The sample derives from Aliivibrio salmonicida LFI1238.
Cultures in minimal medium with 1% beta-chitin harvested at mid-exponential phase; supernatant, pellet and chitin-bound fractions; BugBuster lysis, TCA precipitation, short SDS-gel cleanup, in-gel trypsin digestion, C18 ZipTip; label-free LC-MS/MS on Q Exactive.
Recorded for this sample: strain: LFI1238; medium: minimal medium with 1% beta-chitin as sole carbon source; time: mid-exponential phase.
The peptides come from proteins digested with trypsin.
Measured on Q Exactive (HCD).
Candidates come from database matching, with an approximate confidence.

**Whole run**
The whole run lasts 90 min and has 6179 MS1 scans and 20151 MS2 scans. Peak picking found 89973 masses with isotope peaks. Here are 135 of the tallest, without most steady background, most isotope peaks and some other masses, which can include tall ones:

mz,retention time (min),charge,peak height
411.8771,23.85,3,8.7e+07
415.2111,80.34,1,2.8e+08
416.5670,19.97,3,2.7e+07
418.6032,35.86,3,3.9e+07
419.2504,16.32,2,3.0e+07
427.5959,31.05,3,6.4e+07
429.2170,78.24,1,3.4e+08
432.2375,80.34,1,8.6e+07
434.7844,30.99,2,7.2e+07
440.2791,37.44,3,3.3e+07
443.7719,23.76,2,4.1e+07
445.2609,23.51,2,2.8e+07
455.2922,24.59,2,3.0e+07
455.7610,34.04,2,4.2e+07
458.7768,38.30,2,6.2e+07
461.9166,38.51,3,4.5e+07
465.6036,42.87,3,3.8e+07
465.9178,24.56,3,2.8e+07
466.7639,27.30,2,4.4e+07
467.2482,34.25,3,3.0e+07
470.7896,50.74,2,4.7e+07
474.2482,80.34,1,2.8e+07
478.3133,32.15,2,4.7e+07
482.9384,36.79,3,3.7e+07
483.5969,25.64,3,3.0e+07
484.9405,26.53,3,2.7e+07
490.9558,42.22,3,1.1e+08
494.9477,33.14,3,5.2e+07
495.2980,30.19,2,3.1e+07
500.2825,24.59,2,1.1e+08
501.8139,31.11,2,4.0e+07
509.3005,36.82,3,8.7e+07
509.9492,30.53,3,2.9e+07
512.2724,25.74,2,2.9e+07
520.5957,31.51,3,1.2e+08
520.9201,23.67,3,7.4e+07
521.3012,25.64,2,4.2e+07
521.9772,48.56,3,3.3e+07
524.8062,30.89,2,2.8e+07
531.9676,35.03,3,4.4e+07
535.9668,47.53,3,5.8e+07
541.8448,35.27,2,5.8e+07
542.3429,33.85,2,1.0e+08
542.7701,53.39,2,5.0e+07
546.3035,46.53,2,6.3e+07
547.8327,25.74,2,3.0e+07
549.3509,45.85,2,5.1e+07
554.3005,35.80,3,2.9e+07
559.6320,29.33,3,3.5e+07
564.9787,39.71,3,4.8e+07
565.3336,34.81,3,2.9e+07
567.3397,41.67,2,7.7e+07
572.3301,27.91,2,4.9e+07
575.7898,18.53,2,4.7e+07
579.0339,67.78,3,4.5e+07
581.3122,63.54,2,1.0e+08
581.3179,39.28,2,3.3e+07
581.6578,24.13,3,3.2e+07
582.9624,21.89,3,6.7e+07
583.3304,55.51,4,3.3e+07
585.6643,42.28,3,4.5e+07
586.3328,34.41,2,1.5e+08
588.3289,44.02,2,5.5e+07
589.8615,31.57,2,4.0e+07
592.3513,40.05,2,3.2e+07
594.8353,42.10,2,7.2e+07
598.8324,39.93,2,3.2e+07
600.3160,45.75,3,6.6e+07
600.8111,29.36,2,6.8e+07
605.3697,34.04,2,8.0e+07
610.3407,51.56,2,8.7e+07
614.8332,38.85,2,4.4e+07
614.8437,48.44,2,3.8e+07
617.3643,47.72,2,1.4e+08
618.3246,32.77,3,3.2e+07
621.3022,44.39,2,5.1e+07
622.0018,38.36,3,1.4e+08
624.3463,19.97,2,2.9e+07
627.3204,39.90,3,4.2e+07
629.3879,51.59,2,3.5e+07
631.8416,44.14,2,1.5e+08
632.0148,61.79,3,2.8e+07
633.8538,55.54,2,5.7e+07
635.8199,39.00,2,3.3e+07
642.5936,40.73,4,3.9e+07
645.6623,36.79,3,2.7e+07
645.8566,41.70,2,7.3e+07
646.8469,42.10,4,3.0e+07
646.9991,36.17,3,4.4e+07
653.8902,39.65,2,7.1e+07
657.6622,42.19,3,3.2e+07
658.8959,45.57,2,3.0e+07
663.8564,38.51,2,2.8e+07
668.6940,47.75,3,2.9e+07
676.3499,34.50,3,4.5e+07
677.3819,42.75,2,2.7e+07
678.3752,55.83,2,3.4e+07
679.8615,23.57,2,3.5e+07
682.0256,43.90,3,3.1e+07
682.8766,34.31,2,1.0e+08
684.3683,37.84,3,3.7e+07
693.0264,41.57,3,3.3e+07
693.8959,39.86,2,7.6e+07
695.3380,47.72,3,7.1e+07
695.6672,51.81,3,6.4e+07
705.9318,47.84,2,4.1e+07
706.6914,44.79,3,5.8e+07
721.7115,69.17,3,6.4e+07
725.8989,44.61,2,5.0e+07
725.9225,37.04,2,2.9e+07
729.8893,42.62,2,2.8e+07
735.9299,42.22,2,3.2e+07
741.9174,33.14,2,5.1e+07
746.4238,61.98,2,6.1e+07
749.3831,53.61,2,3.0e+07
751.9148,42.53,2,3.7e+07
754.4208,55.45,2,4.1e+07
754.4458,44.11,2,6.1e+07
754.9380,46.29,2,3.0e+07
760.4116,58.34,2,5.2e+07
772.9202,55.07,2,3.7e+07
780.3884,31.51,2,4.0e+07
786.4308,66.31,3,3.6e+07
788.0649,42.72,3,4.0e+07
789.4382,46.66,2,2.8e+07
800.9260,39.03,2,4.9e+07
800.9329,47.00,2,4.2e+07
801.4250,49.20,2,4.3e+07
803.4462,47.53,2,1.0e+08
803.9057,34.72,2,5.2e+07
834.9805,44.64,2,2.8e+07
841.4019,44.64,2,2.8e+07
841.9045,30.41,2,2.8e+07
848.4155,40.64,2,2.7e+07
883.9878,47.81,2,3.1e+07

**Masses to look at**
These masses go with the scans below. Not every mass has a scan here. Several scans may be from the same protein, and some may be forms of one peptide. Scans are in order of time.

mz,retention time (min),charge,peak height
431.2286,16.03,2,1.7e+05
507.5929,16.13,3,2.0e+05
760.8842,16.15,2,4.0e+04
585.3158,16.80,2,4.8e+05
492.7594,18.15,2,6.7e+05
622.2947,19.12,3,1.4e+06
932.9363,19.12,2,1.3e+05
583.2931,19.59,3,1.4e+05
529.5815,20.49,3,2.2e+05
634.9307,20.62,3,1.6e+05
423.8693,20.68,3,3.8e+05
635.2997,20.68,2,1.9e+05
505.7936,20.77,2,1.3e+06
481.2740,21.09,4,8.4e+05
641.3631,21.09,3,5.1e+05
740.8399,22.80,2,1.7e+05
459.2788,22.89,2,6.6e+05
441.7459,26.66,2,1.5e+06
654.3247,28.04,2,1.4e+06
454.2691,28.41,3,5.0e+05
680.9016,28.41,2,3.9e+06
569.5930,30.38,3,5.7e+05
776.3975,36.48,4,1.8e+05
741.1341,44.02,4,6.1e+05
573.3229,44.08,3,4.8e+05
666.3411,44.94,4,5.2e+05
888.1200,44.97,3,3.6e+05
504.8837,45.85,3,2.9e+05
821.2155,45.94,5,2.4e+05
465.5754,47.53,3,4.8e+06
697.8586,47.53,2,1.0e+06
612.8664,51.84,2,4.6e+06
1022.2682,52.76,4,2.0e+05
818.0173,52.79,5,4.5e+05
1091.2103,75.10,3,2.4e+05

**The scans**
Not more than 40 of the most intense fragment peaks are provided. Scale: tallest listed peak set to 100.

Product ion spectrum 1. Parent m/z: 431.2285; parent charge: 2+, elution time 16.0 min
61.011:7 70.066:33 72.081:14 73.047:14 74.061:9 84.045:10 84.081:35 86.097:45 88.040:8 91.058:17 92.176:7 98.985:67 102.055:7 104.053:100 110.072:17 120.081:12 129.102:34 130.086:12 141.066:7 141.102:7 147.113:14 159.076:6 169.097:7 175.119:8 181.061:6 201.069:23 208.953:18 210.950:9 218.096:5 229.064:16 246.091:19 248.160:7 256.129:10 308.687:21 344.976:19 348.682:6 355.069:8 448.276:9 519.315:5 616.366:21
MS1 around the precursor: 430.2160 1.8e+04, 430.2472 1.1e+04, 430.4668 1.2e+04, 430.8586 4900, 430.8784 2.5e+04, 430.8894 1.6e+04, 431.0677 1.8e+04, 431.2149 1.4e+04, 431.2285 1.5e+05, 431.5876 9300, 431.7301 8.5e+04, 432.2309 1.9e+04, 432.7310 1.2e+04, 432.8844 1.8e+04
Peptide: MNPASLTK, near certain
Explained peaks:
61.011 7 n/a
70.066 33 imm P
72.081 14 n/a
73.047 14 n/a
74.061 9 imm T
84.045 10 n/a
84.081 35 imm K-NH3
86.097 45 imm L/I
88.040 8 n/a
91.058 17 n/a
92.176 7 n/a
98.985 67 n/a
102.055 7 n/a
104.053 100 imm M
110.072 17 n/a
120.081 12 n/a
129.102 34 y1-H2O
130.086 12 y1-NH3
141.066 7 int AS-H2O
141.102 7 int PA-CO
147.113 14 y1
159.076 6 int AS
169.097 7 int PA
175.119 8 n/a
181.061 6 n/a
201.069 23 n/a
208.953 18 n/a
210.950 9 n/a
218.096 5 a2
229.064 16 b2-NH3
246.091 19 b2
248.160 7 y2
256.129 10 int PAS
308.687 21 y6(2+)
344.976 19 n/a
348.682 6 n/a
355.069 8 n/a
448.276 9 y4
519.315 5 y5
616.366 21 y6

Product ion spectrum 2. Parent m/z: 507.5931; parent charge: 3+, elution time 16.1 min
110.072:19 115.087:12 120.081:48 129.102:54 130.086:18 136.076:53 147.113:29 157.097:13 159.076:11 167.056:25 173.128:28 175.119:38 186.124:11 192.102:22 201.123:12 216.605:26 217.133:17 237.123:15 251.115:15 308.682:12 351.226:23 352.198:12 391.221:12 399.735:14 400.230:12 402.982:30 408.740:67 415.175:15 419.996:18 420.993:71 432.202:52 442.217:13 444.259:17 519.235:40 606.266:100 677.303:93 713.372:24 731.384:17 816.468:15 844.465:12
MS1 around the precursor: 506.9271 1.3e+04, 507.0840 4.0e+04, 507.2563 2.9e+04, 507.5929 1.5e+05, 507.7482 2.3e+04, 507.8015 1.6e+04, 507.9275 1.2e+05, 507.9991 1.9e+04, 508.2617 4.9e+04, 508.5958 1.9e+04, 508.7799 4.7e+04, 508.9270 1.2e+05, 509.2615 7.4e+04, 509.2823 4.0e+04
Peptide: DKRPFSIASSPC(cam)R, near certain
Explained peaks:
110.072 19 n/a
115.087 12 n/a
120.081 48 imm F
129.102 54 n/a
130.086 18 n/a
136.076 53 n/a
147.113 29 n/a
157.097 13 n/a
159.076 11 int AS
167.056 25 n/a
173.128 28 int SI-CO
175.119 38 y1
186.124 11 n/a
192.102 22 n/a
201.123 12 int SI
216.605 26 y3(2+)
217.133 17 n/a
237.123 15 n/a
251.115 15 y4-H2O(2+)
308.682 12 n/a
351.226 23 n/a
352.198 12 n/a
391.221 12 n/a
399.735 14 n/a
400.230 12 b3
402.982 30 n/a
408.740 67 n/a
415.175 15 y3-NH3
419.996 18 n/a
420.993 71 n/a
432.202 52 y3
442.217 13 n/a
444.259 17 n/a
519.235 40 y4
606.266 100 y5
677.303 93 y6
713.372 24 b6-H2O
731.384 17 b6
816.468 15 a7
844.465 12 b7

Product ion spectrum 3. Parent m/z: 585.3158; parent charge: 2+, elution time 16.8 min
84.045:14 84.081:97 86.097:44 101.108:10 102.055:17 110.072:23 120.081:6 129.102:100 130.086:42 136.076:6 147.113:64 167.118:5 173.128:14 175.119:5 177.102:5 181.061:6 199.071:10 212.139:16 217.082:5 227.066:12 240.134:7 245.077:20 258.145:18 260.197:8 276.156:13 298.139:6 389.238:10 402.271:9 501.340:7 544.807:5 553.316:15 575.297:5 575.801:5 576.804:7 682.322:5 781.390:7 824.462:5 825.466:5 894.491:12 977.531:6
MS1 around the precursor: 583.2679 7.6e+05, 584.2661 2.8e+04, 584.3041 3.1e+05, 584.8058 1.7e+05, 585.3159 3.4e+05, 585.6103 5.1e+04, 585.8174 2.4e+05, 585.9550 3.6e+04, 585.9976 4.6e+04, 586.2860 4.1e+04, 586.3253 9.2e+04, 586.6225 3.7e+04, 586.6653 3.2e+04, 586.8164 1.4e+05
Peptide: KM(ox)TASFVLEK, very likely
Explained peaks:
84.045 14 imm E-H2O
84.081 97 imm K-NH3
86.097 44 imm L/I
101.108 10 a1
102.055 17 imm E
110.072 23 n/a
120.081 6 imm F
129.102 100 y1-H2O
130.086 42 y1-NH3
136.076 6 n/a
147.113 64 y1
167.118 5 n/a
173.128 14 n/a
175.119 5 n/a
177.102 5 n/a
181.061 6 n/a
199.071 10 n/a
212.139 16 b2-CH4SO
217.082 5 n/a
227.066 12 n/a
240.134 7 n/a
245.077 20 n/a
258.145 18 y2-H2O
260.197 8 n/a
276.156 13 y2
298.139 6 n/a
389.238 10 y3
402.271 9 n/a
501.340 7 n/a
544.807 5 n/a
553.316 15 parent-CH4SO(2+)
575.297 5 n/a
575.801 5 n/a
576.804 7 parent-NH3(2+)
682.322 5 b6
781.390 7 b7
824.462 5 n/a
825.466 5 n/a
894.491 12 n/a
977.531 6 y9-CH4SO

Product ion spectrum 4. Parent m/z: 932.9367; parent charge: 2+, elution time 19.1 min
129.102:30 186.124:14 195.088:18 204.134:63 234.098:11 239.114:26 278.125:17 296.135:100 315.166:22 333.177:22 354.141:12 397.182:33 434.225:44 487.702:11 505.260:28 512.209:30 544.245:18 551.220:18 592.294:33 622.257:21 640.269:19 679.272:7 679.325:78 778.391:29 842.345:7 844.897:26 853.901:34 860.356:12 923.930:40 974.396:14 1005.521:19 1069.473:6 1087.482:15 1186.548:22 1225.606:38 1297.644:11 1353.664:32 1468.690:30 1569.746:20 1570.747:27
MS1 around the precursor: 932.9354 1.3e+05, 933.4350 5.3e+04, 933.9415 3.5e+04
Peptide: TGHTDGAGYNLVSSATEGK, near certain
Explained peaks:
129.102 30 y1-H2O
186.124 14 y2-H2O
195.088 18 int GH
204.134 63 y2
234.098 11 n/a
239.114 26 int HT
278.125 17 b3-H2O
296.135 100 b3
315.166 22 y3-H2O
333.177 22 y3
354.141 12 int HTD
397.182 33 b4
434.225 44 y4
487.702 11 b10(2+)
505.260 28 y5
512.209 30 b5
544.245 18 b11(2+)
551.220 18 b6-H2O
592.294 33 y6
622.257 21 b7-H2O
640.269 19 b7
679.272 7 b8-H2O
679.325 78 y7
778.391 29 y8
842.345 7 b9-H2O
844.897 26 y17-H2O(2+)
853.901 34 y17(2+)
860.356 12 b9
923.930 40 parent-H2O(2+)
974.396 14 b10
1005.521 19 y10
1069.473 6 b11-H2O
1087.482 15 b11
1186.548 22 b12
1225.606 38 y12
1297.644 11 n/a
1353.664 32 y14
1468.690 30 y15
1569.746 20 y16
1570.747 27 y16 M+1

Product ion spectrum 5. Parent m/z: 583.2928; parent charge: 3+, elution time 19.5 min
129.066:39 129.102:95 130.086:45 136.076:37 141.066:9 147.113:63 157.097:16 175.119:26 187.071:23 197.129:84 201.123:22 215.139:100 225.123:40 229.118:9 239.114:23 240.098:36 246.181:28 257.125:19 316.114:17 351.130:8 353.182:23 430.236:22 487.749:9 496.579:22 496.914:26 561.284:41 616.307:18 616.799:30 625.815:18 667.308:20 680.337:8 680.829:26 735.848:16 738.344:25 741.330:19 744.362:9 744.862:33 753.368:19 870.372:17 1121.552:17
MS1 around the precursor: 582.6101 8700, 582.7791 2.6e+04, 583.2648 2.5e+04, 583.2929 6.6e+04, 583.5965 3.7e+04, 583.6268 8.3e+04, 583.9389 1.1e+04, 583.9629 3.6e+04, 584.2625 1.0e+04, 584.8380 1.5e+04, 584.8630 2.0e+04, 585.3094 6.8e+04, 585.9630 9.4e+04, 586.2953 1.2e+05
Peptide: unknown

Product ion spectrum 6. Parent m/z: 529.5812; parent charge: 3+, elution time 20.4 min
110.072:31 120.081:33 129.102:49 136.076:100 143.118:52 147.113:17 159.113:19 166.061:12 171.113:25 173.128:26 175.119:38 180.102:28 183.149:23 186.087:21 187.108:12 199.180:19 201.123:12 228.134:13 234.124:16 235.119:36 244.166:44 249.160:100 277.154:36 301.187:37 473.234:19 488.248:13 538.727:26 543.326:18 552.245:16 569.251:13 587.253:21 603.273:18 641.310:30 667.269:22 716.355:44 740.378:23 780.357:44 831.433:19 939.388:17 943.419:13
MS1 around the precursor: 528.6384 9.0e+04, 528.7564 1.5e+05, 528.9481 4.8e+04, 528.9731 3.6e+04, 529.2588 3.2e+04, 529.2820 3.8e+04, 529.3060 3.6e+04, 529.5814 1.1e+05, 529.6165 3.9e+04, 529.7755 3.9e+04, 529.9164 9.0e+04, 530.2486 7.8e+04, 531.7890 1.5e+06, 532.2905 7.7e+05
Peptide: VSINPHC(cam)FSEN(deam)GPK, very likely
Explained peaks:
110.072 31 imm H
120.081 33 imm F
129.102 49 y1-H2O
136.076 100 n/a
143.118 52 n/a
147.113 17 y1
159.113 19 a2
166.061 12 n/a
171.113 25 n/a
173.128 26 n/a
175.119 38 n/a
180.102 28 n/a
183.149 23 n/a
186.087 21 n/a
187.108 12 b2
199.180 19 n/a
201.123 12 n/a
228.134 13 n/a
234.124 16 n/a
235.119 36 n/a
244.166 44 y2
249.160 100 n/a
277.154 36 n/a
301.187 37 y3
473.234 19 n/a
488.248 13 n/a
538.727 26 y9(2+)
543.326 18 n/a
552.245 16 n/a
569.251 13 n/a
587.253 21 y10(2+)
603.273 18 n/a
641.310 30 n/a
667.269 22 n/a
716.355 44 n/a
740.378 23 n/a
780.357 44 n/a
831.433 19 n/a
939.388 17 y8
943.419 13 n/a

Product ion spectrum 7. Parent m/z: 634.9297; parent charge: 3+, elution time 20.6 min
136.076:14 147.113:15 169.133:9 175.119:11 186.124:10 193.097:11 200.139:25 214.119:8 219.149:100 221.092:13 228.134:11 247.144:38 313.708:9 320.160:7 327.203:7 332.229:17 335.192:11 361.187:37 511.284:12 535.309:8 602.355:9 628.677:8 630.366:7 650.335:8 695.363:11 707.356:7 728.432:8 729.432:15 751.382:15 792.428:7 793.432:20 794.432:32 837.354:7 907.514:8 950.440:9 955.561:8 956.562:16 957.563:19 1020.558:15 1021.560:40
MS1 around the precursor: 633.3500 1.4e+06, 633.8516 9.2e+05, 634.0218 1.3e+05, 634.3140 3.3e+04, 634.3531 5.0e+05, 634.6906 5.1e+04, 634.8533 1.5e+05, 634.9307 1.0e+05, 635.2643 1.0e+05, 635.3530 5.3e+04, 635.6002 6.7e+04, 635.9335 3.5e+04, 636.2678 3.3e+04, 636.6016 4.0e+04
Peptide: unknown

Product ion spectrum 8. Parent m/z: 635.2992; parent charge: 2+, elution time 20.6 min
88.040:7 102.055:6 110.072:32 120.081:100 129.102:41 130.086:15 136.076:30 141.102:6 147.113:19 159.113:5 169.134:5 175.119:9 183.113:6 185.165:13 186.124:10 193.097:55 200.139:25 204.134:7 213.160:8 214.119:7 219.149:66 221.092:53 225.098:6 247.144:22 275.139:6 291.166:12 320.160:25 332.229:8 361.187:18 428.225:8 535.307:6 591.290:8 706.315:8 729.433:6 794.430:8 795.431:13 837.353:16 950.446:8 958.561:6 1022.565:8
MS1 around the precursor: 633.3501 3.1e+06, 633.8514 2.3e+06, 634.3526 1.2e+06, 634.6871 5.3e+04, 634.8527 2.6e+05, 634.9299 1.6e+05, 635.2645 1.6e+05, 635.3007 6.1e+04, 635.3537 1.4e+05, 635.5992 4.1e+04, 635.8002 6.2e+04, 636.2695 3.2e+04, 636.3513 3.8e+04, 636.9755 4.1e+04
Peptide: GYVLMDYHSGK, near certain
Explained peaks:
88.040 7 imm D
102.055 6 n/a
110.072 32 imm H
120.081 100 n/a
129.102 41 y1-H2O
130.086 15 y1-NH3
136.076 30 imm Y
141.102 6 n/a
147.113 19 y1
159.113 5 n/a
169.134 5 n/a
175.119 9 n/a
183.113 6 n/a
185.165 13 int VL-CO
186.124 10 y2-H2O
193.097 55 a2
200.139 25 n/a
204.134 7 y2
213.160 8 int VL
214.119 7 n/a
219.149 66 n/a
221.092 53 b2
225.098 6 int HS
247.144 22 n/a
275.139 6 n/a
291.166 12 y3
320.160 25 b3
332.229 8 n/a
361.187 18 n/a
428.225 8 y4
535.307 6 n/a
591.290 8 y5
706.315 8 y6
729.433 6 n/a
794.430 8 n/a
795.431 13 n/a
837.353 16 y7
950.446 8 y8
958.561 6 n/a
1022.565 8 n/a

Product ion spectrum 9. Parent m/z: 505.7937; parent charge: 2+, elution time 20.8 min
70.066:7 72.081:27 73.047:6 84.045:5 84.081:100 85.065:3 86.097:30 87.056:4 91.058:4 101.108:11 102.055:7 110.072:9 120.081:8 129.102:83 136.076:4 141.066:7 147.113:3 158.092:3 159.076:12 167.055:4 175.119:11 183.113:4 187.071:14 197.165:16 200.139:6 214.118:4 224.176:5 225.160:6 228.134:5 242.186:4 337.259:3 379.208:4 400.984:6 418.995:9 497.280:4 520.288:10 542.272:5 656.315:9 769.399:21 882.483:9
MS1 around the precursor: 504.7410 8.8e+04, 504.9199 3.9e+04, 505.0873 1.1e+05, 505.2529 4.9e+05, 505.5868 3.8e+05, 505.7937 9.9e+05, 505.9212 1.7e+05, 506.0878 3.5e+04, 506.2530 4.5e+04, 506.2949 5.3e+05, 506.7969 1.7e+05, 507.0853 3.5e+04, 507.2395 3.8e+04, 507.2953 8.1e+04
Peptide: KLLNYGFR, near certain
Explained peaks:
70.066 7 n/a
72.081 27 n/a
73.047 6 n/a
84.045 5 n/a
84.081 100 imm K-NH3
85.065 3 n/a
86.097 30 imm L/I
87.056 4 imm N
91.058 4 n/a
101.108 11 a1
102.055 7 n/a
110.072 9 n/a
120.081 8 imm F
129.102 83 n/a
136.076 4 imm Y
141.066 7 n/a
147.113 3 n/a
158.092 3 y1-NH3
159.076 12 n/a
167.055 4 n/a
175.119 11 y1
183.113 4 n/a
187.071 14 n/a
197.165 16 n/a
200.139 6 n/a
214.118 4 n/a
224.176 5 b2-H2O
225.160 6 b2-NH3
228.134 5 n/a
242.186 4 b2
337.259 3 b3-H2O
379.208 4 y3
400.984 6 n/a
418.995 9 n/a
497.280 4 parent-NH3(2+)
520.288 10 n/a
542.272 5 y4
656.315 9 y5
769.399 21 y6
882.483 9 y7

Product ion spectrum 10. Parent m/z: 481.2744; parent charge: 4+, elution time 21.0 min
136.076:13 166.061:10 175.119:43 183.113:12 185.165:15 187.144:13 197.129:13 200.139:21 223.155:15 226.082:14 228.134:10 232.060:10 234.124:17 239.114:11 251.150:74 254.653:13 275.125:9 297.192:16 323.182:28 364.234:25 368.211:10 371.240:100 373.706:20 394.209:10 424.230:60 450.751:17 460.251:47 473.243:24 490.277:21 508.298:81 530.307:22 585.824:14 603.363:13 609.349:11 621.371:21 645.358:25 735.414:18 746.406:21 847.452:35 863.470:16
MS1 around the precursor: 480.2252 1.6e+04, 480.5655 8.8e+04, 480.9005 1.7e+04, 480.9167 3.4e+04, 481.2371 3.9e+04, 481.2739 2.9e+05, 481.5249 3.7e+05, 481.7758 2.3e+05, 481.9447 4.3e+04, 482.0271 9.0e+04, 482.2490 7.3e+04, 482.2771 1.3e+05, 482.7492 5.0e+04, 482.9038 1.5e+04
Peptide: LHIGSLNQVITTHHPVR, near certain
Explained peaks:
136.076 13 n/a
166.061 10 n/a
175.119 43 y1
183.113 12 n/a
185.165 15 n/a
187.144 13 n/a
197.129 13 int PV
200.139 21 int LN-CO
223.155 15 a2
226.082 14 n/a
228.134 10 int LN
232.060 10 n/a
234.124 17 n/a
239.114 11 int TH
251.150 74 b2
254.653 13 y4(2+)
275.125 9 int HH
297.192 16 n/a
323.182 28 y5(2+)
364.234 25 b3
368.211 10 b7(2+)
371.240 100 y3
373.706 20 y6(2+)
394.209 10 n/a
424.230 60 y7(2+)
450.751 17 n/a
460.251 47 n/a
473.243 24 n/a
490.277 21 b5-H2O
508.298 81 n/a
530.307 22 y9(2+)
585.824 14 y10-NH3(2+)
603.363 13 b6-H2O
609.349 11 n/a
621.371 21 b6
645.358 25 y5
735.414 18 b7
746.406 21 y6
847.452 35 y7
863.470 16 b8

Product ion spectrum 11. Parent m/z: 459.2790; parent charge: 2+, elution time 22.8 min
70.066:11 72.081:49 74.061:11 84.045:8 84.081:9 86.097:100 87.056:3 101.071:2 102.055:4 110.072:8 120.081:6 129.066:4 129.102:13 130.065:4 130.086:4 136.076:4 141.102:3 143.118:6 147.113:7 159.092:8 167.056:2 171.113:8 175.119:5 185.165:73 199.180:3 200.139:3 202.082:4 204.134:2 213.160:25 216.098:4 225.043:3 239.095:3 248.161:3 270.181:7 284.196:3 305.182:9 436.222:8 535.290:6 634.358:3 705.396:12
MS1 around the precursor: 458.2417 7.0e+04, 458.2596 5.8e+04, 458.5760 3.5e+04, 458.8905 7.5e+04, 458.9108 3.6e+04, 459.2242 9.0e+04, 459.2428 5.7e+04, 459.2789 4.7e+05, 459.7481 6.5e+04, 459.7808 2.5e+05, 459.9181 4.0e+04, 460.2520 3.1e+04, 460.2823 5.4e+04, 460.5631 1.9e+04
Peptide: LVAVVMGTK, near certain
Explained peaks:
70.066 11 n/a
72.081 49 imm V
74.061 11 imm T
84.045 8 n/a
84.081 9 imm K-NH3
86.097 100 imm L/I
87.056 3 n/a
101.071 2 n/a
102.055 4 n/a
110.072 8 n/a
120.081 6 n/a
129.066 4 n/a
129.102 13 y1-H2O
130.065 4 n/a
130.086 4 y1-NH3
136.076 4 n/a
141.102 3 n/a
143.118 6 int VA-CO
147.113 7 y1
159.092 8 n/a
167.056 2 n/a
171.113 8 int VA
175.119 5 n/a
185.165 73 a2
199.180 3 n/a
200.139 3 n/a
202.082 4 n/a
204.134 2 n/a
213.160 25 b2
216.098 4 n/a
225.043 3 n/a
239.095 3 n/a
248.161 3 y2
270.181 7 int VAV
284.196 3 b3
305.182 9 y3
436.222 8 y4
535.290 6 y5
634.358 3 y6
705.396 12 y7

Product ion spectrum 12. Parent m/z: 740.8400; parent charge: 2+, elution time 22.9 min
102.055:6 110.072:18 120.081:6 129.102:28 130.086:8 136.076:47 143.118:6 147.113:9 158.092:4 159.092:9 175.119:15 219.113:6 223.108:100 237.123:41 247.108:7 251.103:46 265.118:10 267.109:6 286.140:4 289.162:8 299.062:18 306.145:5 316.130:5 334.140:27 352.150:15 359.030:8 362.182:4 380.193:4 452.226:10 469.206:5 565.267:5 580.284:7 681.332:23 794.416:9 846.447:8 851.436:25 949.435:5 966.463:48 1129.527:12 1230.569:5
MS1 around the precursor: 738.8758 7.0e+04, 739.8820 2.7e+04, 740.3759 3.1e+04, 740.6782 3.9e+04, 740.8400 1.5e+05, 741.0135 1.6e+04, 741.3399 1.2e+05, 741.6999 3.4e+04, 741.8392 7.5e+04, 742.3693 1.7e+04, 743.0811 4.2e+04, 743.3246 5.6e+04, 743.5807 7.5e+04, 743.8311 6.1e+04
Peptide: SYTYN(deam)GITQYNR, near certain
Explained peaks:
102.055 6 n/a
110.072 18 n/a
120.081 6 n/a
129.102 28 n/a
130.086 8 n/a
136.076 47 imm Y
143.118 6 n/a
147.113 9 n/a
158.092 4 y1-NH3
159.092 9 n/a
175.119 15 y1
219.113 6 n/a
223.108 100 a2
237.123 41 int YT-CO
247.108 7 int YT-H2O
251.103 46 b2
265.118 10 int YT
267.109 6 n/a
286.140 4 int N(deam)GI
289.162 8 y2
299.062 18 n/a
306.145 5 n/a
316.130 5 n/a
334.140 27 b3-H2O
352.150 15 b3
359.030 8 n/a
362.182 4 n/a
380.193 4 n/a
452.226 10 y3
469.206 5 n/a
565.267 5 y9(2+)
580.284 7 y4
681.332 23 y5
794.416 9 y6
846.447 8 n/a
851.436 25 y7
949.435 5 y8-NH3
966.463 48 y8
1129.527 12 y9
1230.569 5 y10

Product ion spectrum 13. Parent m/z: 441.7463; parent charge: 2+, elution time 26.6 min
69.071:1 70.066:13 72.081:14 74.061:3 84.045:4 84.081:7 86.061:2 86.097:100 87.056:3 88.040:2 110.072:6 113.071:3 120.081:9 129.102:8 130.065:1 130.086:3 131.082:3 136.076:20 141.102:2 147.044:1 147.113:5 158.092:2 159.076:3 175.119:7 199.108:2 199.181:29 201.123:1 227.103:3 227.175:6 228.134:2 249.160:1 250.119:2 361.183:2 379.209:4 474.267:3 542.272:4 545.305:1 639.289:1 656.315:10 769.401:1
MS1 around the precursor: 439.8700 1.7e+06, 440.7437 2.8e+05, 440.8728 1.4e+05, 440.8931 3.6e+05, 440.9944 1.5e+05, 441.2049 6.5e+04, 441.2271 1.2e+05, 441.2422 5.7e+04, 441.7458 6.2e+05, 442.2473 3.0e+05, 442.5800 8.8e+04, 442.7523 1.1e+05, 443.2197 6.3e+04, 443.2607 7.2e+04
Against scan 9, the neutral mass is about 128.09 Da lighter. Recurring here: scan 9's y1, y3, y4, y5 and y6.
Peptide: LLNYGFR, near certain
Explained peaks:
69.071 1 n/a
70.066 13 n/a
72.081 14 n/a
74.061 3 n/a
84.045 4 n/a
84.081 7 n/a
86.061 2 n/a
86.097 100 imm L/I
87.056 3 imm N
88.040 2 n/a
110.072 6 n/a
113.071 3 n/a
120.081 9 imm F
129.102 8 n/a
130.065 1 n/a
130.086 3 n/a
131.082 3 n/a
136.076 20 imm Y
141.102 2 n/a
147.044 1 n/a
147.113 5 n/a
158.092 2 y1-NH3
159.076 3 n/a
175.119 7 y1
199.108 2 n/a
199.181 29 a2
201.123 1 n/a
227.103 3 n/a
227.175 6 b2
228.134 2 int LN
249.160 1 n/a
250.119 2 n/a
361.183 2 n/a
379.209 4 y3
474.267 3 n/a
542.272 4 y4
545.305 1 n/a
639.289 1 y5-NH3
656.315 10 y5
769.401 1 y6

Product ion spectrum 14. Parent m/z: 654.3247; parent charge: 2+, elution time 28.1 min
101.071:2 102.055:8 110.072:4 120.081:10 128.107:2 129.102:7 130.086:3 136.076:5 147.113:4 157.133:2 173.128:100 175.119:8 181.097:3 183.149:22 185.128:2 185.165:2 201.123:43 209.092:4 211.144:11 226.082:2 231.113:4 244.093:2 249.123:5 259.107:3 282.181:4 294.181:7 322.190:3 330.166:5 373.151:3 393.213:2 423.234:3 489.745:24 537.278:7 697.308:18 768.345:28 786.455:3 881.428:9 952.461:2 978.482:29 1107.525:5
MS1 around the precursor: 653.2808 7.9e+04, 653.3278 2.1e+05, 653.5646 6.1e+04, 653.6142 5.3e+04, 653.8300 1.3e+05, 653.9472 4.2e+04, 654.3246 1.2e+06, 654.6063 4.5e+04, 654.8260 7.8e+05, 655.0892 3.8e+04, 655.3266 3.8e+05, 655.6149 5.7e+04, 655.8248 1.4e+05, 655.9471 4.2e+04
Peptide: SIEPLAC(cam)NTFR, near certain
Explained peaks:
101.071 2 n/a
102.055 8 imm E
110.072 4 n/a
120.081 10 imm F
128.107 2 n/a
129.102 7 n/a
130.086 3 n/a
136.076 5 n/a
147.113 4 n/a
157.133 2 int LA-CO
173.128 100 a2
175.119 8 y1
181.097 3 n/a
183.149 22 int PL-CO
185.128 2 int LA
185.165 2 n/a
201.123 43 b2
209.092 4 n/a
211.144 11 int PL
226.082 2 n/a
231.113 4 int TF-H2O
244.093 2 n/a
249.123 5 int TF
259.107 3 n/a
282.181 4 int PLA
294.181 7 n/a
322.190 3 y2
330.166 5 b3
373.151 3 n/a
393.213 2 n/a
423.234 3 y3
489.745 24 y8(2+)
537.278 7 y4
697.308 18 y5
768.345 28 y6
786.455 3 n/a
881.428 9 y7
952.461 2 n/a
978.482 29 y8
1107.525 5 y9

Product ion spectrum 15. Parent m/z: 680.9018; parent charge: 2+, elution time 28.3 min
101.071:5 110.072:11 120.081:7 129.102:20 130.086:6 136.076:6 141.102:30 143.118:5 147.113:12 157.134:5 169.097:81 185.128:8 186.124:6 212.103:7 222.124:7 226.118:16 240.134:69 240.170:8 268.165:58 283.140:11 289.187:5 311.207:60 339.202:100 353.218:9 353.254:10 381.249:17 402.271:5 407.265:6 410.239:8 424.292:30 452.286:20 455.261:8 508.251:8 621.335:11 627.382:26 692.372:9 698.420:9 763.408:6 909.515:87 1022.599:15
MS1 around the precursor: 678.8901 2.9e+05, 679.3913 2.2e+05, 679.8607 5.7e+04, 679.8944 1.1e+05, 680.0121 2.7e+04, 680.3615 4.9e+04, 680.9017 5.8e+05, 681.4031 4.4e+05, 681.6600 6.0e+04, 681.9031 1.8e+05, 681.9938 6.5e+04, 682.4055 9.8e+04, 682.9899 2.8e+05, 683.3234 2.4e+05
Peptide: APAVIPNAPQIAAK, near certain
Explained peaks:
101.071 5 imm Q
110.072 11 n/a
120.081 7 n/a
129.102 20 y1-H2O
130.086 6 y1-NH3
136.076 6 n/a
141.102 30 a2
143.118 5 n/a
147.113 12 y1
157.134 5 int IA-CO
169.097 81 b2
185.128 8 int IA
186.124 6 n/a
212.103 7 int PN
222.124 7 b3-H2O
226.118 16 int PQ
240.134 69 b3
240.170 8 n/a
268.165 58 int PAV
283.140 11 int PNA
289.187 5 y3
311.207 60 a4
339.202 100 b4
353.218 9 n/a
353.254 10 n/a
381.249 17 int PAVI
402.271 5 y4
407.265 6 n/a
410.239 8 int APQI
424.292 30 a5
452.286 20 b5
455.261 8 y9(2+)
508.251 8 int PNAPQ
621.335 11 int PNAPQI
627.382 26 y6
692.372 9 n/a
698.420 9 y7
763.408 6 n/a
909.515 87 y9
1022.599 15 y10

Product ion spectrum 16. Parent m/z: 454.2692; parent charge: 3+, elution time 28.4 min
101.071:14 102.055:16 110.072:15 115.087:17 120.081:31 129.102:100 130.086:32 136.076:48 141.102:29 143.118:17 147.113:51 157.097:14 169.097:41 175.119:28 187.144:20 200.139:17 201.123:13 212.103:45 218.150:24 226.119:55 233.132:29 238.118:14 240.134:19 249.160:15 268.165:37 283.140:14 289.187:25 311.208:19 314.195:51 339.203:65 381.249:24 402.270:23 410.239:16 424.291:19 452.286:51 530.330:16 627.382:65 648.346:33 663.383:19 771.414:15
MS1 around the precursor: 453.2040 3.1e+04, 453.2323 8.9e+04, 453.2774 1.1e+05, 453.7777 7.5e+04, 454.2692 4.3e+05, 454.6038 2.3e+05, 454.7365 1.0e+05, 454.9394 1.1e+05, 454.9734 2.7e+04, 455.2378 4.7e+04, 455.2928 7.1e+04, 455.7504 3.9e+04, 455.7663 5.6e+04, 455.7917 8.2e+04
Same neutral mass as scan 15, at another charge and at about the same time. Recurring here: scan 15's b2, b3, b4, b5, y1, y3, y4 and y6.
Peptide: APAVIPNAPQIAAK, near certain
Explained peaks:
101.071 14 imm Q
102.055 16 n/a
110.072 15 n/a
115.087 17 n/a
120.081 31 n/a
129.102 100 y1-H2O
130.086 32 y1-NH3
136.076 48 n/a
141.102 29 a2
143.118 17 n/a
147.113 51 y1
157.097 14 n/a
169.097 41 b2
175.119 28 n/a
187.144 20 n/a
200.139 17 y2-H2O
201.123 13 y2-NH3
212.103 45 int PN
218.150 24 y2
226.119 55 int PQ
233.132 29 n/a
238.118 14 n/a
240.134 19 b3
249.160 15 n/a
268.165 37 int PAV
283.140 14 int PNA
289.187 25 y3
311.208 19 a4
314.195 51 y6(2+)
339.203 65 b4
381.249 24 int PAVI
402.270 23 y4
410.239 16 int APQI
424.291 19 a5
452.286 51 b5
530.330 16 y5
627.382 65 y6
648.346 33 n/a
663.383 19 b7
771.414 15 n/a

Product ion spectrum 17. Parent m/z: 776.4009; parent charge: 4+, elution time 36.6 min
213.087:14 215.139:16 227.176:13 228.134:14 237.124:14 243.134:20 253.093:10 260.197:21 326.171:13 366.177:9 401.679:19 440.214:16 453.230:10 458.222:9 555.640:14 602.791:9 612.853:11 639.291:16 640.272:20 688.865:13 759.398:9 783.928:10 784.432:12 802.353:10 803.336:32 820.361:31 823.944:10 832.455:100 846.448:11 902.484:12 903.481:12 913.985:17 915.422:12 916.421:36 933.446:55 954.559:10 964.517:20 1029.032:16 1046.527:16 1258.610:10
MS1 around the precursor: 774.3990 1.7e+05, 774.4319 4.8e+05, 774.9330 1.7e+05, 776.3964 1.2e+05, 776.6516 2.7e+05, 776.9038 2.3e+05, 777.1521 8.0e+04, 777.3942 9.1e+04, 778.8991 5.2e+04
Peptide: QYLHDYIIETYPNIDHEEKINTIIK, very likely
Explained peaks:
213.087 14 n/a
215.139 16 int TI
227.176 13 int II
228.134 14 int NI
237.124 14 n/a
243.134 20 int IE
253.093 10 int HD
260.197 21 y2
326.171 13 n/a
366.177 9 int LHD
401.679 19 b6-H2O(2+)
440.214 16 int PNID
453.230 10 n/a
458.222 9 b7-H2O(2+)
555.640 14 n/a
602.791 9 n/a
612.853 11 y10(2+)
639.291 16 b5-H2O
640.272 20 b5-NH3
688.865 13 n/a
759.398 9 n/a
783.928 10 y13(2+)
784.432 12 y13(2+) M+1
802.353 10 b6-H2O
803.336 32 b6-NH3
820.361 31 b6
823.944 10 y14-NH3(2+)
832.455 100 y14(2+)
846.448 11 n/a
902.484 12 n/a
903.481 12 n/a
913.985 17 y15(2+)
915.422 12 n/a
916.421 36 b7-NH3
933.446 55 b7
954.559 10 n/a
964.517 20 y16(2+)
1029.032 16 y17(2+)
1046.527 16 b8
1258.610 10 b10-H2O

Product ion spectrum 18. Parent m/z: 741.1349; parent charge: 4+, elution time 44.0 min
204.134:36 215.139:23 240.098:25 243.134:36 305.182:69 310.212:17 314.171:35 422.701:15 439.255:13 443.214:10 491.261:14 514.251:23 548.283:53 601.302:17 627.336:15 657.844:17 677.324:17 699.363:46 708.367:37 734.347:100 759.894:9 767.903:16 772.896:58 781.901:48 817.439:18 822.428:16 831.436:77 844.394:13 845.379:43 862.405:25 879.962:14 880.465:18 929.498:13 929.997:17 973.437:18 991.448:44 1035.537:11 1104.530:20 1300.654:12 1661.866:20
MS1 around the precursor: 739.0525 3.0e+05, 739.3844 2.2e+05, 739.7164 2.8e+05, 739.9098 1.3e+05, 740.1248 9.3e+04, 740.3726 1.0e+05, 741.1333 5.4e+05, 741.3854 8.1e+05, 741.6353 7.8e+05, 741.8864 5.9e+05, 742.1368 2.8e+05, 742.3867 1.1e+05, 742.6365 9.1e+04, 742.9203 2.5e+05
Peptide: AELEAIAAAHSHITFVPVIEQGEGWTGK, near certain
Explained peaks:
204.134 36 y2
215.139 23 int IT
240.098 25 n/a
243.134 36 int EL
305.182 69 y3
310.212 17 int PVI
314.171 35 b3
422.701 15 y8-H2O(2+)
439.255 13 int PVIE
443.214 10 b4
491.261 14 y4
514.251 23 b5
548.283 53 y5
601.302 17 b12(2+)
627.336 15 b6
657.844 17 b13(2+)
677.324 17 y6
699.363 46 b14-H2O(2+)
708.367 37 b14(2+)
734.347 100 y7
759.894 9 n/a
767.903 16 n/a
772.896 58 b15-H2O(2+)
781.901 48 b15(2+)
817.439 18 n/a
822.428 16 b9-H2O
831.436 77 b16(2+)
844.394 13 y8-H2O
845.379 43 y8-NH3
862.405 25 y8
879.962 14 b17(2+)
880.465 18 b17(2+) M+1
929.498 13 b18(2+)
929.997 17 b18(2+) M+1
973.437 18 y9-H2O
991.448 44 y9
1035.537 11 n/a
1104.530 20 y10
1300.654 12 y12
1661.866 20 b16

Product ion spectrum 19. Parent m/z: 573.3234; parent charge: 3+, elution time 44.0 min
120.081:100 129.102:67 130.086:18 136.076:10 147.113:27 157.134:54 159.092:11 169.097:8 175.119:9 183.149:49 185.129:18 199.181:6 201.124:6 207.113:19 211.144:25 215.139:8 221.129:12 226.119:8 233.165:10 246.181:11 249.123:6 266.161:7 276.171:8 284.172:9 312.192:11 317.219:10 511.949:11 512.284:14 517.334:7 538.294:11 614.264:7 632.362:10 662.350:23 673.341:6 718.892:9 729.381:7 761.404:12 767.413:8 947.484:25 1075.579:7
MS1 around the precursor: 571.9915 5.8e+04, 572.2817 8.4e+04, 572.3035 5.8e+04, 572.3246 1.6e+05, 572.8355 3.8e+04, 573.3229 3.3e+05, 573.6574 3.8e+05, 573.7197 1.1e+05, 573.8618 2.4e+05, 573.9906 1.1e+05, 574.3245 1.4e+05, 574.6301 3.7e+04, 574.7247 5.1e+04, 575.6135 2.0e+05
Peptide: ALPLTFKWEDSLAVK, near certain
Explained peaks:
120.081 100 imm F
129.102 67 y1-H2O
130.086 18 y1-NH3
136.076 10 n/a
147.113 27 y1
157.134 54 a2
159.092 11 imm W
169.097 8 n/a
175.119 9 n/a
183.149 49 int LP-CO
185.129 18 b2
199.181 6 n/a
201.124 6 int SL
207.113 19 n/a
211.144 25 int LP
215.139 8 int LT
221.129 12 int TF-CO
226.119 8 n/a
233.165 10 n/a
246.181 11 y2
249.123 6 int TF
266.161 7 n/a
276.171 8 int FK
284.172 9 n/a
312.192 11 int PLT
317.219 10 y3
511.949 11 y13(3+)
512.284 14 y13(3+) M+1
517.334 7 y5
538.294 11 y9(2+)
614.264 7 n/a
632.362 10 y6
662.350 23 y11(2+)
673.341 6 n/a
718.892 9 y12(2+)
729.381 7 n/a
761.404 12 y7
767.413 8 y13(2+)
947.484 25 y8
1075.579 7 y9

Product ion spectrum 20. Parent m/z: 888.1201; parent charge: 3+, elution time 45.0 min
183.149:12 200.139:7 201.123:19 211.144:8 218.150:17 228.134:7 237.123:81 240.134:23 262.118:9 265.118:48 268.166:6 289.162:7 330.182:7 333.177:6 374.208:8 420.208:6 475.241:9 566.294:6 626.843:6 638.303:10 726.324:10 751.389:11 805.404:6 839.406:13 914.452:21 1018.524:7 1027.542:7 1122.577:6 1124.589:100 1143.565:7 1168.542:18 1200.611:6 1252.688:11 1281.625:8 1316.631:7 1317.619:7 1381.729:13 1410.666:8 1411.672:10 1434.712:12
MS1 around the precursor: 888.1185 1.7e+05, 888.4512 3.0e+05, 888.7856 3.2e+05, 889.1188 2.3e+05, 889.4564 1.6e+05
Peptide: SILDHC(cam)ISQNIEKPIYLYWGGR, near certain
Explained peaks:
183.149 12 int PI-CO
200.139 7 int NI-CO
201.123 19 b2
211.144 8 int PI
218.150 17 n/a
228.134 7 int NI
237.123 81 n/a
240.134 23 n/a
262.118 9 n/a
265.118 48 n/a
268.166 6 n/a
289.162 7 y3
330.182 7 n/a
333.177 6 n/a
374.208 8 int PIY
420.208 6 b7(2+)
475.241 9 y4
566.294 6 b5
626.843 6 y10(2+)
638.303 10 y5
726.324 10 b6
751.389 11 y6
805.404 6 n/a
839.406 13 b7
914.452 21 y7
1018.524 7 n/a
1027.542 7 y8
1122.577 6 n/a
1124.589 100 y9
1143.565 7 n/a
1168.542 18 b10
1200.611 6 n/a
1252.688 11 y10
1281.625 8 b11
1316.631 7 n/a
1317.619 7 n/a
1381.729 13 y11
1410.666 8 b12
1411.672 10 b12 M+1
1434.712 12 n/a

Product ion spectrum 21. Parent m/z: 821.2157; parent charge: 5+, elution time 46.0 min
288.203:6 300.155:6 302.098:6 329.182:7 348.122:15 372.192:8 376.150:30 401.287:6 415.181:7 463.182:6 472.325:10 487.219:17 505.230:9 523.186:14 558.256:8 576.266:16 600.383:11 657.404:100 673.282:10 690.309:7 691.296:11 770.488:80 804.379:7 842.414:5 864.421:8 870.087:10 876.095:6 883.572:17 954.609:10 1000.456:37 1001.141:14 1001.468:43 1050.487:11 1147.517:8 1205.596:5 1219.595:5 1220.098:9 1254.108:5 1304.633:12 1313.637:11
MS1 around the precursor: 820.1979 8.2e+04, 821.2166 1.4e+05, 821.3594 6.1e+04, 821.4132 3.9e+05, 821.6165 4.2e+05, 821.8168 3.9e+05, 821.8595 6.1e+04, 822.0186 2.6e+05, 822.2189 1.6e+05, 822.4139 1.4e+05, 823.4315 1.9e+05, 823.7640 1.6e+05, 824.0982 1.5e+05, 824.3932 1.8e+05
Peptide: TLNLQNTHFANVHGLDRDDLYSTPYDM(ox)ALIGQALIR, very likely
Explained peaks:
288.203 6 y2
300.155 6 n/a
302.098 6 n/a
329.182 7 b3
348.122 15 n/a
372.192 8 n/a
376.150 30 int PYD
401.287 6 y3
415.181 7 n/a
463.182 6 n/a
472.325 10 y4
487.219 17 n/a
505.230 9 n/a
523.186 14 int PYDM(ox)
558.256 8 n/a
576.266 16 n/a
600.383 11 y5
657.404 100 y6
673.282 10 n/a
690.309 7 n/a
691.296 11 n/a
770.488 80 y7
804.379 7 n/a
842.414 5 b22(3+)
864.421 8 n/a
870.087 10 n/a
876.095 6 b23(3+)
883.572 17 y8
954.609 10 y9
1000.456 37 n/a
1001.141 14 b26(3+)
1001.468 43 b26(3+) M+1
1050.487 11 n/a
1147.517 8 n/a
1205.596 5 n/a
1219.595 5 b21(2+)
1220.098 9 b21(2+) M+1
1254.108 5 b22-H2O(2+)
1304.633 12 b23-H2O(2+)
1313.637 11 b23(2+)

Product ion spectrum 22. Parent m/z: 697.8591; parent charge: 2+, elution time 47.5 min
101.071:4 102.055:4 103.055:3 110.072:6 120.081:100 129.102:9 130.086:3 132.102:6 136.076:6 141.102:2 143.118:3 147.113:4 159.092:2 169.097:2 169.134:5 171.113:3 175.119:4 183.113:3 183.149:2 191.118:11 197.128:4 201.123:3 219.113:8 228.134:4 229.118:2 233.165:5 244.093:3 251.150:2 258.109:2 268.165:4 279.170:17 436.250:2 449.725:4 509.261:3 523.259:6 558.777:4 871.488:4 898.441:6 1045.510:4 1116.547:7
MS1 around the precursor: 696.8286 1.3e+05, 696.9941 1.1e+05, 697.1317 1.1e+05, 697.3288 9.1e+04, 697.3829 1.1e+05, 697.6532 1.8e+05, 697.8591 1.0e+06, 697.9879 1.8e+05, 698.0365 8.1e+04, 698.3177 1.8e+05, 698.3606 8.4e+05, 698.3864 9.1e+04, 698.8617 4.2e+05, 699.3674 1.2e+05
Peptide: KEHLFGDAFAFI, very likely
Explained peaks:
101.071 4 n/a
102.055 4 imm E
103.055 3 n/a
110.072 6 imm H
120.081 100 imm F
129.102 9 n/a
130.086 3 n/a
132.102 6 y1
136.076 6 n/a
141.102 2 n/a
143.118 3 n/a
147.113 4 n/a
159.092 2 n/a
169.097 2 n/a
169.134 5 n/a
171.113 3 n/a
175.119 4 n/a
183.113 3 n/a
183.149 2 n/a
191.118 11 int AF-CO
197.128 4 n/a
201.123 3 n/a
219.113 8 int AF
228.134 4 n/a
229.118 2 n/a
233.165 5 n/a
244.093 3 int GDA
251.150 2 int HL
258.109 2 n/a
268.165 4 n/a
279.170 17 y2
436.250 2 n/a
449.725 4 b8(2+)
509.261 3 n/a
523.259 6 b9(2+)
558.777 4 b10(2+)
871.488 4 n/a
898.441 6 b8
1045.510 4 b9
1116.547 7 b10

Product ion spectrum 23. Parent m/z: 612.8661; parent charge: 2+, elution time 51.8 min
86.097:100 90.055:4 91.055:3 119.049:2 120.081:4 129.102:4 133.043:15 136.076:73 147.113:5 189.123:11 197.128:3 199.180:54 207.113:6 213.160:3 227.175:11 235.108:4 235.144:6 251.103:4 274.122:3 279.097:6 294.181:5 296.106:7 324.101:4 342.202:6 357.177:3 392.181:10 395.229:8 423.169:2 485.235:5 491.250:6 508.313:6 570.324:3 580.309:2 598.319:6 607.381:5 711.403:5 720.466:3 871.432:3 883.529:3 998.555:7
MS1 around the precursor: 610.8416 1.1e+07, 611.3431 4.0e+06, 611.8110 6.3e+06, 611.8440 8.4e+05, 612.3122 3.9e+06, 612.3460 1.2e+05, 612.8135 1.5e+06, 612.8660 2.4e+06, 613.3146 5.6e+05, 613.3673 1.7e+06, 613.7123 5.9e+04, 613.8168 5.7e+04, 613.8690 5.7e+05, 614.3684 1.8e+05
Peptide: LIDYIVLTFK, near certain
Explained peaks:
86.097 100 imm L/I
90.055 4 n/a
91.055 3 n/a
119.049 2 n/a
120.081 4 imm F
129.102 4 y1-H2O
133.043 15 n/a
136.076 73 imm Y
147.113 5 y1
189.123 11 n/a
197.128 3 n/a
199.180 54 a2
207.113 6 n/a
213.160 3 int IV
227.175 11 b2
235.108 4 n/a
235.144 6 n/a
251.103 4 int DY-CO
274.122 3 n/a
279.097 6 int DY
294.181 5 y2
296.106 7 n/a
324.101 4 n/a
342.202 6 b3
357.177 3 n/a
392.181 10 int IDY
395.229 8 y3
423.169 2 n/a
485.235 5 n/a
491.250 6 int DYIV
508.313 6 y4
570.324 3 n/a
580.309 2 n/a
598.319 6 n/a
607.381 5 y5
711.403 5 n/a
720.466 3 y6
871.432 3 n/a
883.529 3 y7
998.555 7 y8

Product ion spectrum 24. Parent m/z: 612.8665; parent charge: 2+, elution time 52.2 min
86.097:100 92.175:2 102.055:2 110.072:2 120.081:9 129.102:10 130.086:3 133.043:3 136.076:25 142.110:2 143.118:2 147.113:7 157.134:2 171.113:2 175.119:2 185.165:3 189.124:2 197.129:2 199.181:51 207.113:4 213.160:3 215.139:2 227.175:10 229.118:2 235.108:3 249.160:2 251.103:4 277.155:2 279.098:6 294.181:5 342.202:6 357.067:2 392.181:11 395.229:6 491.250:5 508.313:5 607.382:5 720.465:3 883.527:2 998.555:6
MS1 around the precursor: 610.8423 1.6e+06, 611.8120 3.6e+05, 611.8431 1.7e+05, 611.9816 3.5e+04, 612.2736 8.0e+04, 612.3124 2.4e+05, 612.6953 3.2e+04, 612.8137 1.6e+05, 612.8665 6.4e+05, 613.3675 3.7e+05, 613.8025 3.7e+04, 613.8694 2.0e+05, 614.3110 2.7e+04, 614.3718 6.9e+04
Same precursor as scan 23 and at about the same time. Recurring here: scan 23's y1, y2, y3, y4, y5, y6, y7 and y8.
Peptide: LIDYIVLTFK, near certain
Explained peaks:
86.097 100 imm L/I
92.175 2 n/a
102.055 2 n/a
110.072 2 n/a
120.081 9 imm F
129.102 10 y1-H2O
130.086 3 y1-NH3
133.043 3 n/a
136.076 25 imm Y
142.110 2 n/a
143.118 2 n/a
147.113 7 y1
157.134 2 n/a
171.113 2 n/a
175.119 2 n/a
185.165 3 int IV-CO
189.124 2 n/a
197.129 2 int LT-H2O
199.181 51 a2
207.113 4 n/a
213.160 3 int IV
215.139 2 int LT
227.175 10 b2
229.118 2 int ID
235.108 3 n/a
249.160 2 n/a
251.103 4 int DY-CO
277.155 2 y2-NH3
279.098 6 int DY
294.181 5 y2
342.202 6 b3
357.067 2 n/a
392.181 11 int IDY
395.229 6 y3
491.250 5 int DYIV
508.313 5 y4
607.382 5 y5
720.465 3 y6
883.527 2 y7
998.555 6 y8

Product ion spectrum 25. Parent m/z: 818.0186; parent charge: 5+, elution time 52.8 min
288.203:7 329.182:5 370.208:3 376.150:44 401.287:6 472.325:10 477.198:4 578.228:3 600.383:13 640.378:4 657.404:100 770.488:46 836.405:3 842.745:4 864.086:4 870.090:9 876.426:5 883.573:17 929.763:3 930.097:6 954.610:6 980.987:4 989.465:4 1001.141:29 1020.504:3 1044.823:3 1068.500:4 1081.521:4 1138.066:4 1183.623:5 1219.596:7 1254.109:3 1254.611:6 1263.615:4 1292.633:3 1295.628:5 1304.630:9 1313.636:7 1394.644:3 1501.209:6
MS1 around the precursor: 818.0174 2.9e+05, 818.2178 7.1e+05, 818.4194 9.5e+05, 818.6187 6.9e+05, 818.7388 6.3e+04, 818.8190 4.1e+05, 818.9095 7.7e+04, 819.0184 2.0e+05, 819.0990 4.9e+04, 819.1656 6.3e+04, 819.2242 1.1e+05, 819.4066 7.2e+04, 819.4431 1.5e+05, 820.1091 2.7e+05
Against scan 21, the neutral mass is about 15.99 Da lighter. Recurring here: scan 21's y2, y3, y4, y5, y6, y7, y8 and y9.
Peptide: TLNLQNTHFANVHGLDRDDLYSTPYDMALIGQALIR, very likely
Explained peaks:
288.203 7 y2
329.182 5 b3
370.208 3 int IGQA
376.150 44 int PYD
401.287 6 y3
472.325 10 y4
477.198 4 int TPYD
578.228 3 int PYDMA
600.383 13 y5
640.378 4 y6-NH3
657.404 100 y6
770.488 46 y7
836.405 3 n/a
842.745 4 n/a
864.086 4 n/a
870.090 9 n/a
876.426 5 n/a
883.573 17 y8
929.763 3 n/a
930.097 6 n/a
954.610 6 y9
980.987 4 n/a
989.465 4 n/a
1001.141 29 b26(3+)
1020.504 3 n/a
1044.823 3 b27(3+)
1068.500 4 b28(3+)
1081.521 4 b19(2+)
1138.066 4 b20(2+)
1183.623 5 n/a
1219.596 7 b21(2+)
1254.109 3 b22-H2O(2+)
1254.611 6 b11
1263.615 4 n/a
1292.633 3 n/a
1295.628 5 n/a
1304.630 9 n/a
1313.636 7 b23(2+)
1394.644 3 n/a
1501.209 6 b26(2+)

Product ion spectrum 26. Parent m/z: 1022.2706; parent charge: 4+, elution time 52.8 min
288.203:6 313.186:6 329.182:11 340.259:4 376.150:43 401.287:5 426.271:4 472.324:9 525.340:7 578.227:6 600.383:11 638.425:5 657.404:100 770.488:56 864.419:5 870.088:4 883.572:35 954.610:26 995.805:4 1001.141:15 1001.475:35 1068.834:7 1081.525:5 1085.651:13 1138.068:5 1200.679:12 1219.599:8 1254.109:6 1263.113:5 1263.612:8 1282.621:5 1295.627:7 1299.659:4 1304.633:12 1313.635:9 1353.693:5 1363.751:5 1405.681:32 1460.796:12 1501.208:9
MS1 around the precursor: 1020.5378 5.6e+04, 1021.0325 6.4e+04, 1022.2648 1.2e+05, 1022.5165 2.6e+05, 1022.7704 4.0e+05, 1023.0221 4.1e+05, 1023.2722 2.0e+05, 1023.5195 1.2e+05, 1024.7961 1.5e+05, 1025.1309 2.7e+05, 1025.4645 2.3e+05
The same neutral mass as scan 25, in a different charge state and at about the same time. Recurring here: scan 25's y2, y3, y4, y5, y6, y7, y8 and y9.
Peptide: TLNLQNTHFANVHGLDRDDLYSTPYDMALIGQALIR, near certain
Explained peaks:
288.203 6 y2
313.186 6 int QAL
329.182 11 b3
340.259 4 n/a
376.150 43 int PYD
401.287 5 y3
426.271 4 int QALI
472.324 9 y4
525.340 7 n/a
578.227 6 int PYDMA
600.383 11 y5
638.425 5 n/a
657.404 100 y6
770.488 56 y7
864.419 5 n/a
870.088 4 n/a
883.572 35 y8
954.610 26 y9
995.805 4 n/a
1001.141 15 b26(3+)
1001.475 35 b26(3+) M+1
1068.834 7 n/a
1081.525 5 b19(2+)
1085.651 13 y10
1138.068 5 b20(2+)
1200.679 12 y11
1219.599 8 b21(2+)
1254.109 6 b22-H2O(2+)
1263.113 5 b22(2+)
1263.612 8 b22(2+) M+1
1282.621 5 n/a
1295.627 7 n/a
1299.659 4 n/a
1304.633 12 n/a
1313.635 9 b23(2+)
1353.693 5 b12
1363.751 5 y12
1405.681 32 n/a
1460.796 12 y13
1501.208 9 b26(2+)

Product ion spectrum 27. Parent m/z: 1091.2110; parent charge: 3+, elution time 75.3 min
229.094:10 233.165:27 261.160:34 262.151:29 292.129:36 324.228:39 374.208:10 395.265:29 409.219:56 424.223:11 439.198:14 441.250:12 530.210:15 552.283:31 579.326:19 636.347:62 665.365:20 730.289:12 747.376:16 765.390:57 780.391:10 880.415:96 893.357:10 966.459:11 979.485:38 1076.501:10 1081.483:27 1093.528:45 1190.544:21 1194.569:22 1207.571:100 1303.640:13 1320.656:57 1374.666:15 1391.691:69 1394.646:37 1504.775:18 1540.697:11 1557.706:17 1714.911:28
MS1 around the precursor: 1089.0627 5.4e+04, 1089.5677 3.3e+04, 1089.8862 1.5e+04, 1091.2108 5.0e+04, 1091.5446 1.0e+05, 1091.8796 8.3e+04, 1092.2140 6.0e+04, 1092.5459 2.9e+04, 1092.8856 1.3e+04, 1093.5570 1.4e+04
Peptide: LFYQIDGEDIAEYPLLALNNVDEGGIFSR, near certain
Explained peaks:
229.094 10 int NN
233.165 27 a2
261.160 34 b2
262.151 29 y2
292.129 36 int YQ
324.228 39 int PLL
374.208 10 int YPL
395.265 29 int PLLA
409.219 56 y3
424.223 11 b3
439.198 14 int FYQ
441.250 12 n/a
530.210 15 n/a
552.283 31 b4
579.326 19 y5
636.347 62 y6
665.365 20 b5
730.289 12 n/a
747.376 16 y7-H2O
765.390 57 y7
780.391 10 b6
880.415 96 y8
893.357 10 n/a
966.459 11 b8
979.485 38 y9
1076.501 10 y10-NH3
1081.483 27 b9
1093.528 45 y10
1190.544 21 y11-NH3
1194.569 22 b10
1207.571 100 y11
1303.640 13 n/a
1320.656 57 y12
1374.666 15 y13-NH3
1391.691 69 y13
1394.646 37 b12
1504.775 18 y14
1540.697 11 b13-NH3
1557.706 17 b13
1714.911 28 y16

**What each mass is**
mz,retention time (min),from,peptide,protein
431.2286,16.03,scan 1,MNPASLTK,dacA
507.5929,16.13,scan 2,DKRPFSIASSPC(cam)R,fre
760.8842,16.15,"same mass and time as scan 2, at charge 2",DKRPFSIASSPC(cam)R,fre
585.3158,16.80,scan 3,KM(ox)TASFVLEK,dacA
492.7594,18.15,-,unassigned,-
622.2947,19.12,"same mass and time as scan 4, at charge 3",TGHTDGAGYNLVSSATEGK,dacA
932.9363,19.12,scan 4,TGHTDGAGYNLVSSATEGK,dacA
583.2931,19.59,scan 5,unassigned,-
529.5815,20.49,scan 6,VSINPHC(cam)FSEN(deam)GPK,luxB
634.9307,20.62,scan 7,unassigned,-
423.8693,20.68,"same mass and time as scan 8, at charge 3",GYVLMDYHSGK,dacA
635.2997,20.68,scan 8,GYVLMDYHSGK,dacA
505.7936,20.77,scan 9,KLLNYGFR,dacA
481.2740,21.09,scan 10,LHIGSLNQVITTHHPVR,luxB
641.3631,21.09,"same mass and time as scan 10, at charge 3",LHIGSLNQVITTHHPVR,luxB
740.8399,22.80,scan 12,SYTYN(deam)GITQYNR,dacA
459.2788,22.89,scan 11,LVAVVMGTK,dacA
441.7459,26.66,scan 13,LLNYGFR,dacA
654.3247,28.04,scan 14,SIEPLAC(cam)NTFR,fre
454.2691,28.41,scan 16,APAVIPNAPQIAAK,dacA
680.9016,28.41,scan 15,APAVIPNAPQIAAK,dacA
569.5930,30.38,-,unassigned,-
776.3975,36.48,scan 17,QYLHDYIIETYPNIDHEEKINTIIK,luxB
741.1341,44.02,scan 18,AELEAIAAAHSHITFVPVIEQGEGWTGK,fre
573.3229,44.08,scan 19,ALPLTFKWEDSLAVK,luxB
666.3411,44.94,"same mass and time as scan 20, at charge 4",SILDHC(cam)ISQNIEKPIYLYWGGR,fre
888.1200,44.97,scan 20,SILDHC(cam)ISQNIEKPIYLYWGGR,fre
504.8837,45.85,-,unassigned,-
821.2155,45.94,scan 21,TLNLQNTHFANVHGLDRDDLYSTPYDM(ox)ALIGQALIR,dacA
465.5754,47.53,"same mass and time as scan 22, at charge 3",KEHLFGDAFAFI,fre
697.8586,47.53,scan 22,KEHLFGDAFAFI,fre
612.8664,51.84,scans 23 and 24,LIDYIVLTFK,dacA
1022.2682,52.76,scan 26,TLNLQNTHFANVHGLDRDDLYSTPYDMALIGQALIR,dacA
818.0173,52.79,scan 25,TLNLQNTHFANVHGLDRDDLYSTPYDMALIGQALIR,dacA
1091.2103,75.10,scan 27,LFYQIDGEDIAEYPLLALNNVDEGGIFSR,dacA

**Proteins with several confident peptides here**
- Scans 1, 3, 4, 8, 9, 11, 12, 13, 15, 16, 21, 23, 24, 25, 26 and 27: 12 peptides of serine-type D-Ala-D-Ala carboxypeptidase (dacA, B6EIF6). These scans cover residues 26-50, 61-68, 157-192, 205-216, 232-250, 253-261, 272-279, 325-334 and 349-387 of its 391 residues.
- Scans 2, 14, 18, 20 and 22: 5 peptides of NAD(P)H-flavin reductase (fre, B6EPB0). These scans cover residues 9-19, 44-56, 124-145, 154-181 and 225-236 of its 236 residues.
- Scans 6, 10, 17 and 19: 4 peptides of Alkanal monooxygenase (luxB, B6ESM4). These scans cover residues 71-87, 158-171, 189-203 and 247-271 of its 326 residues.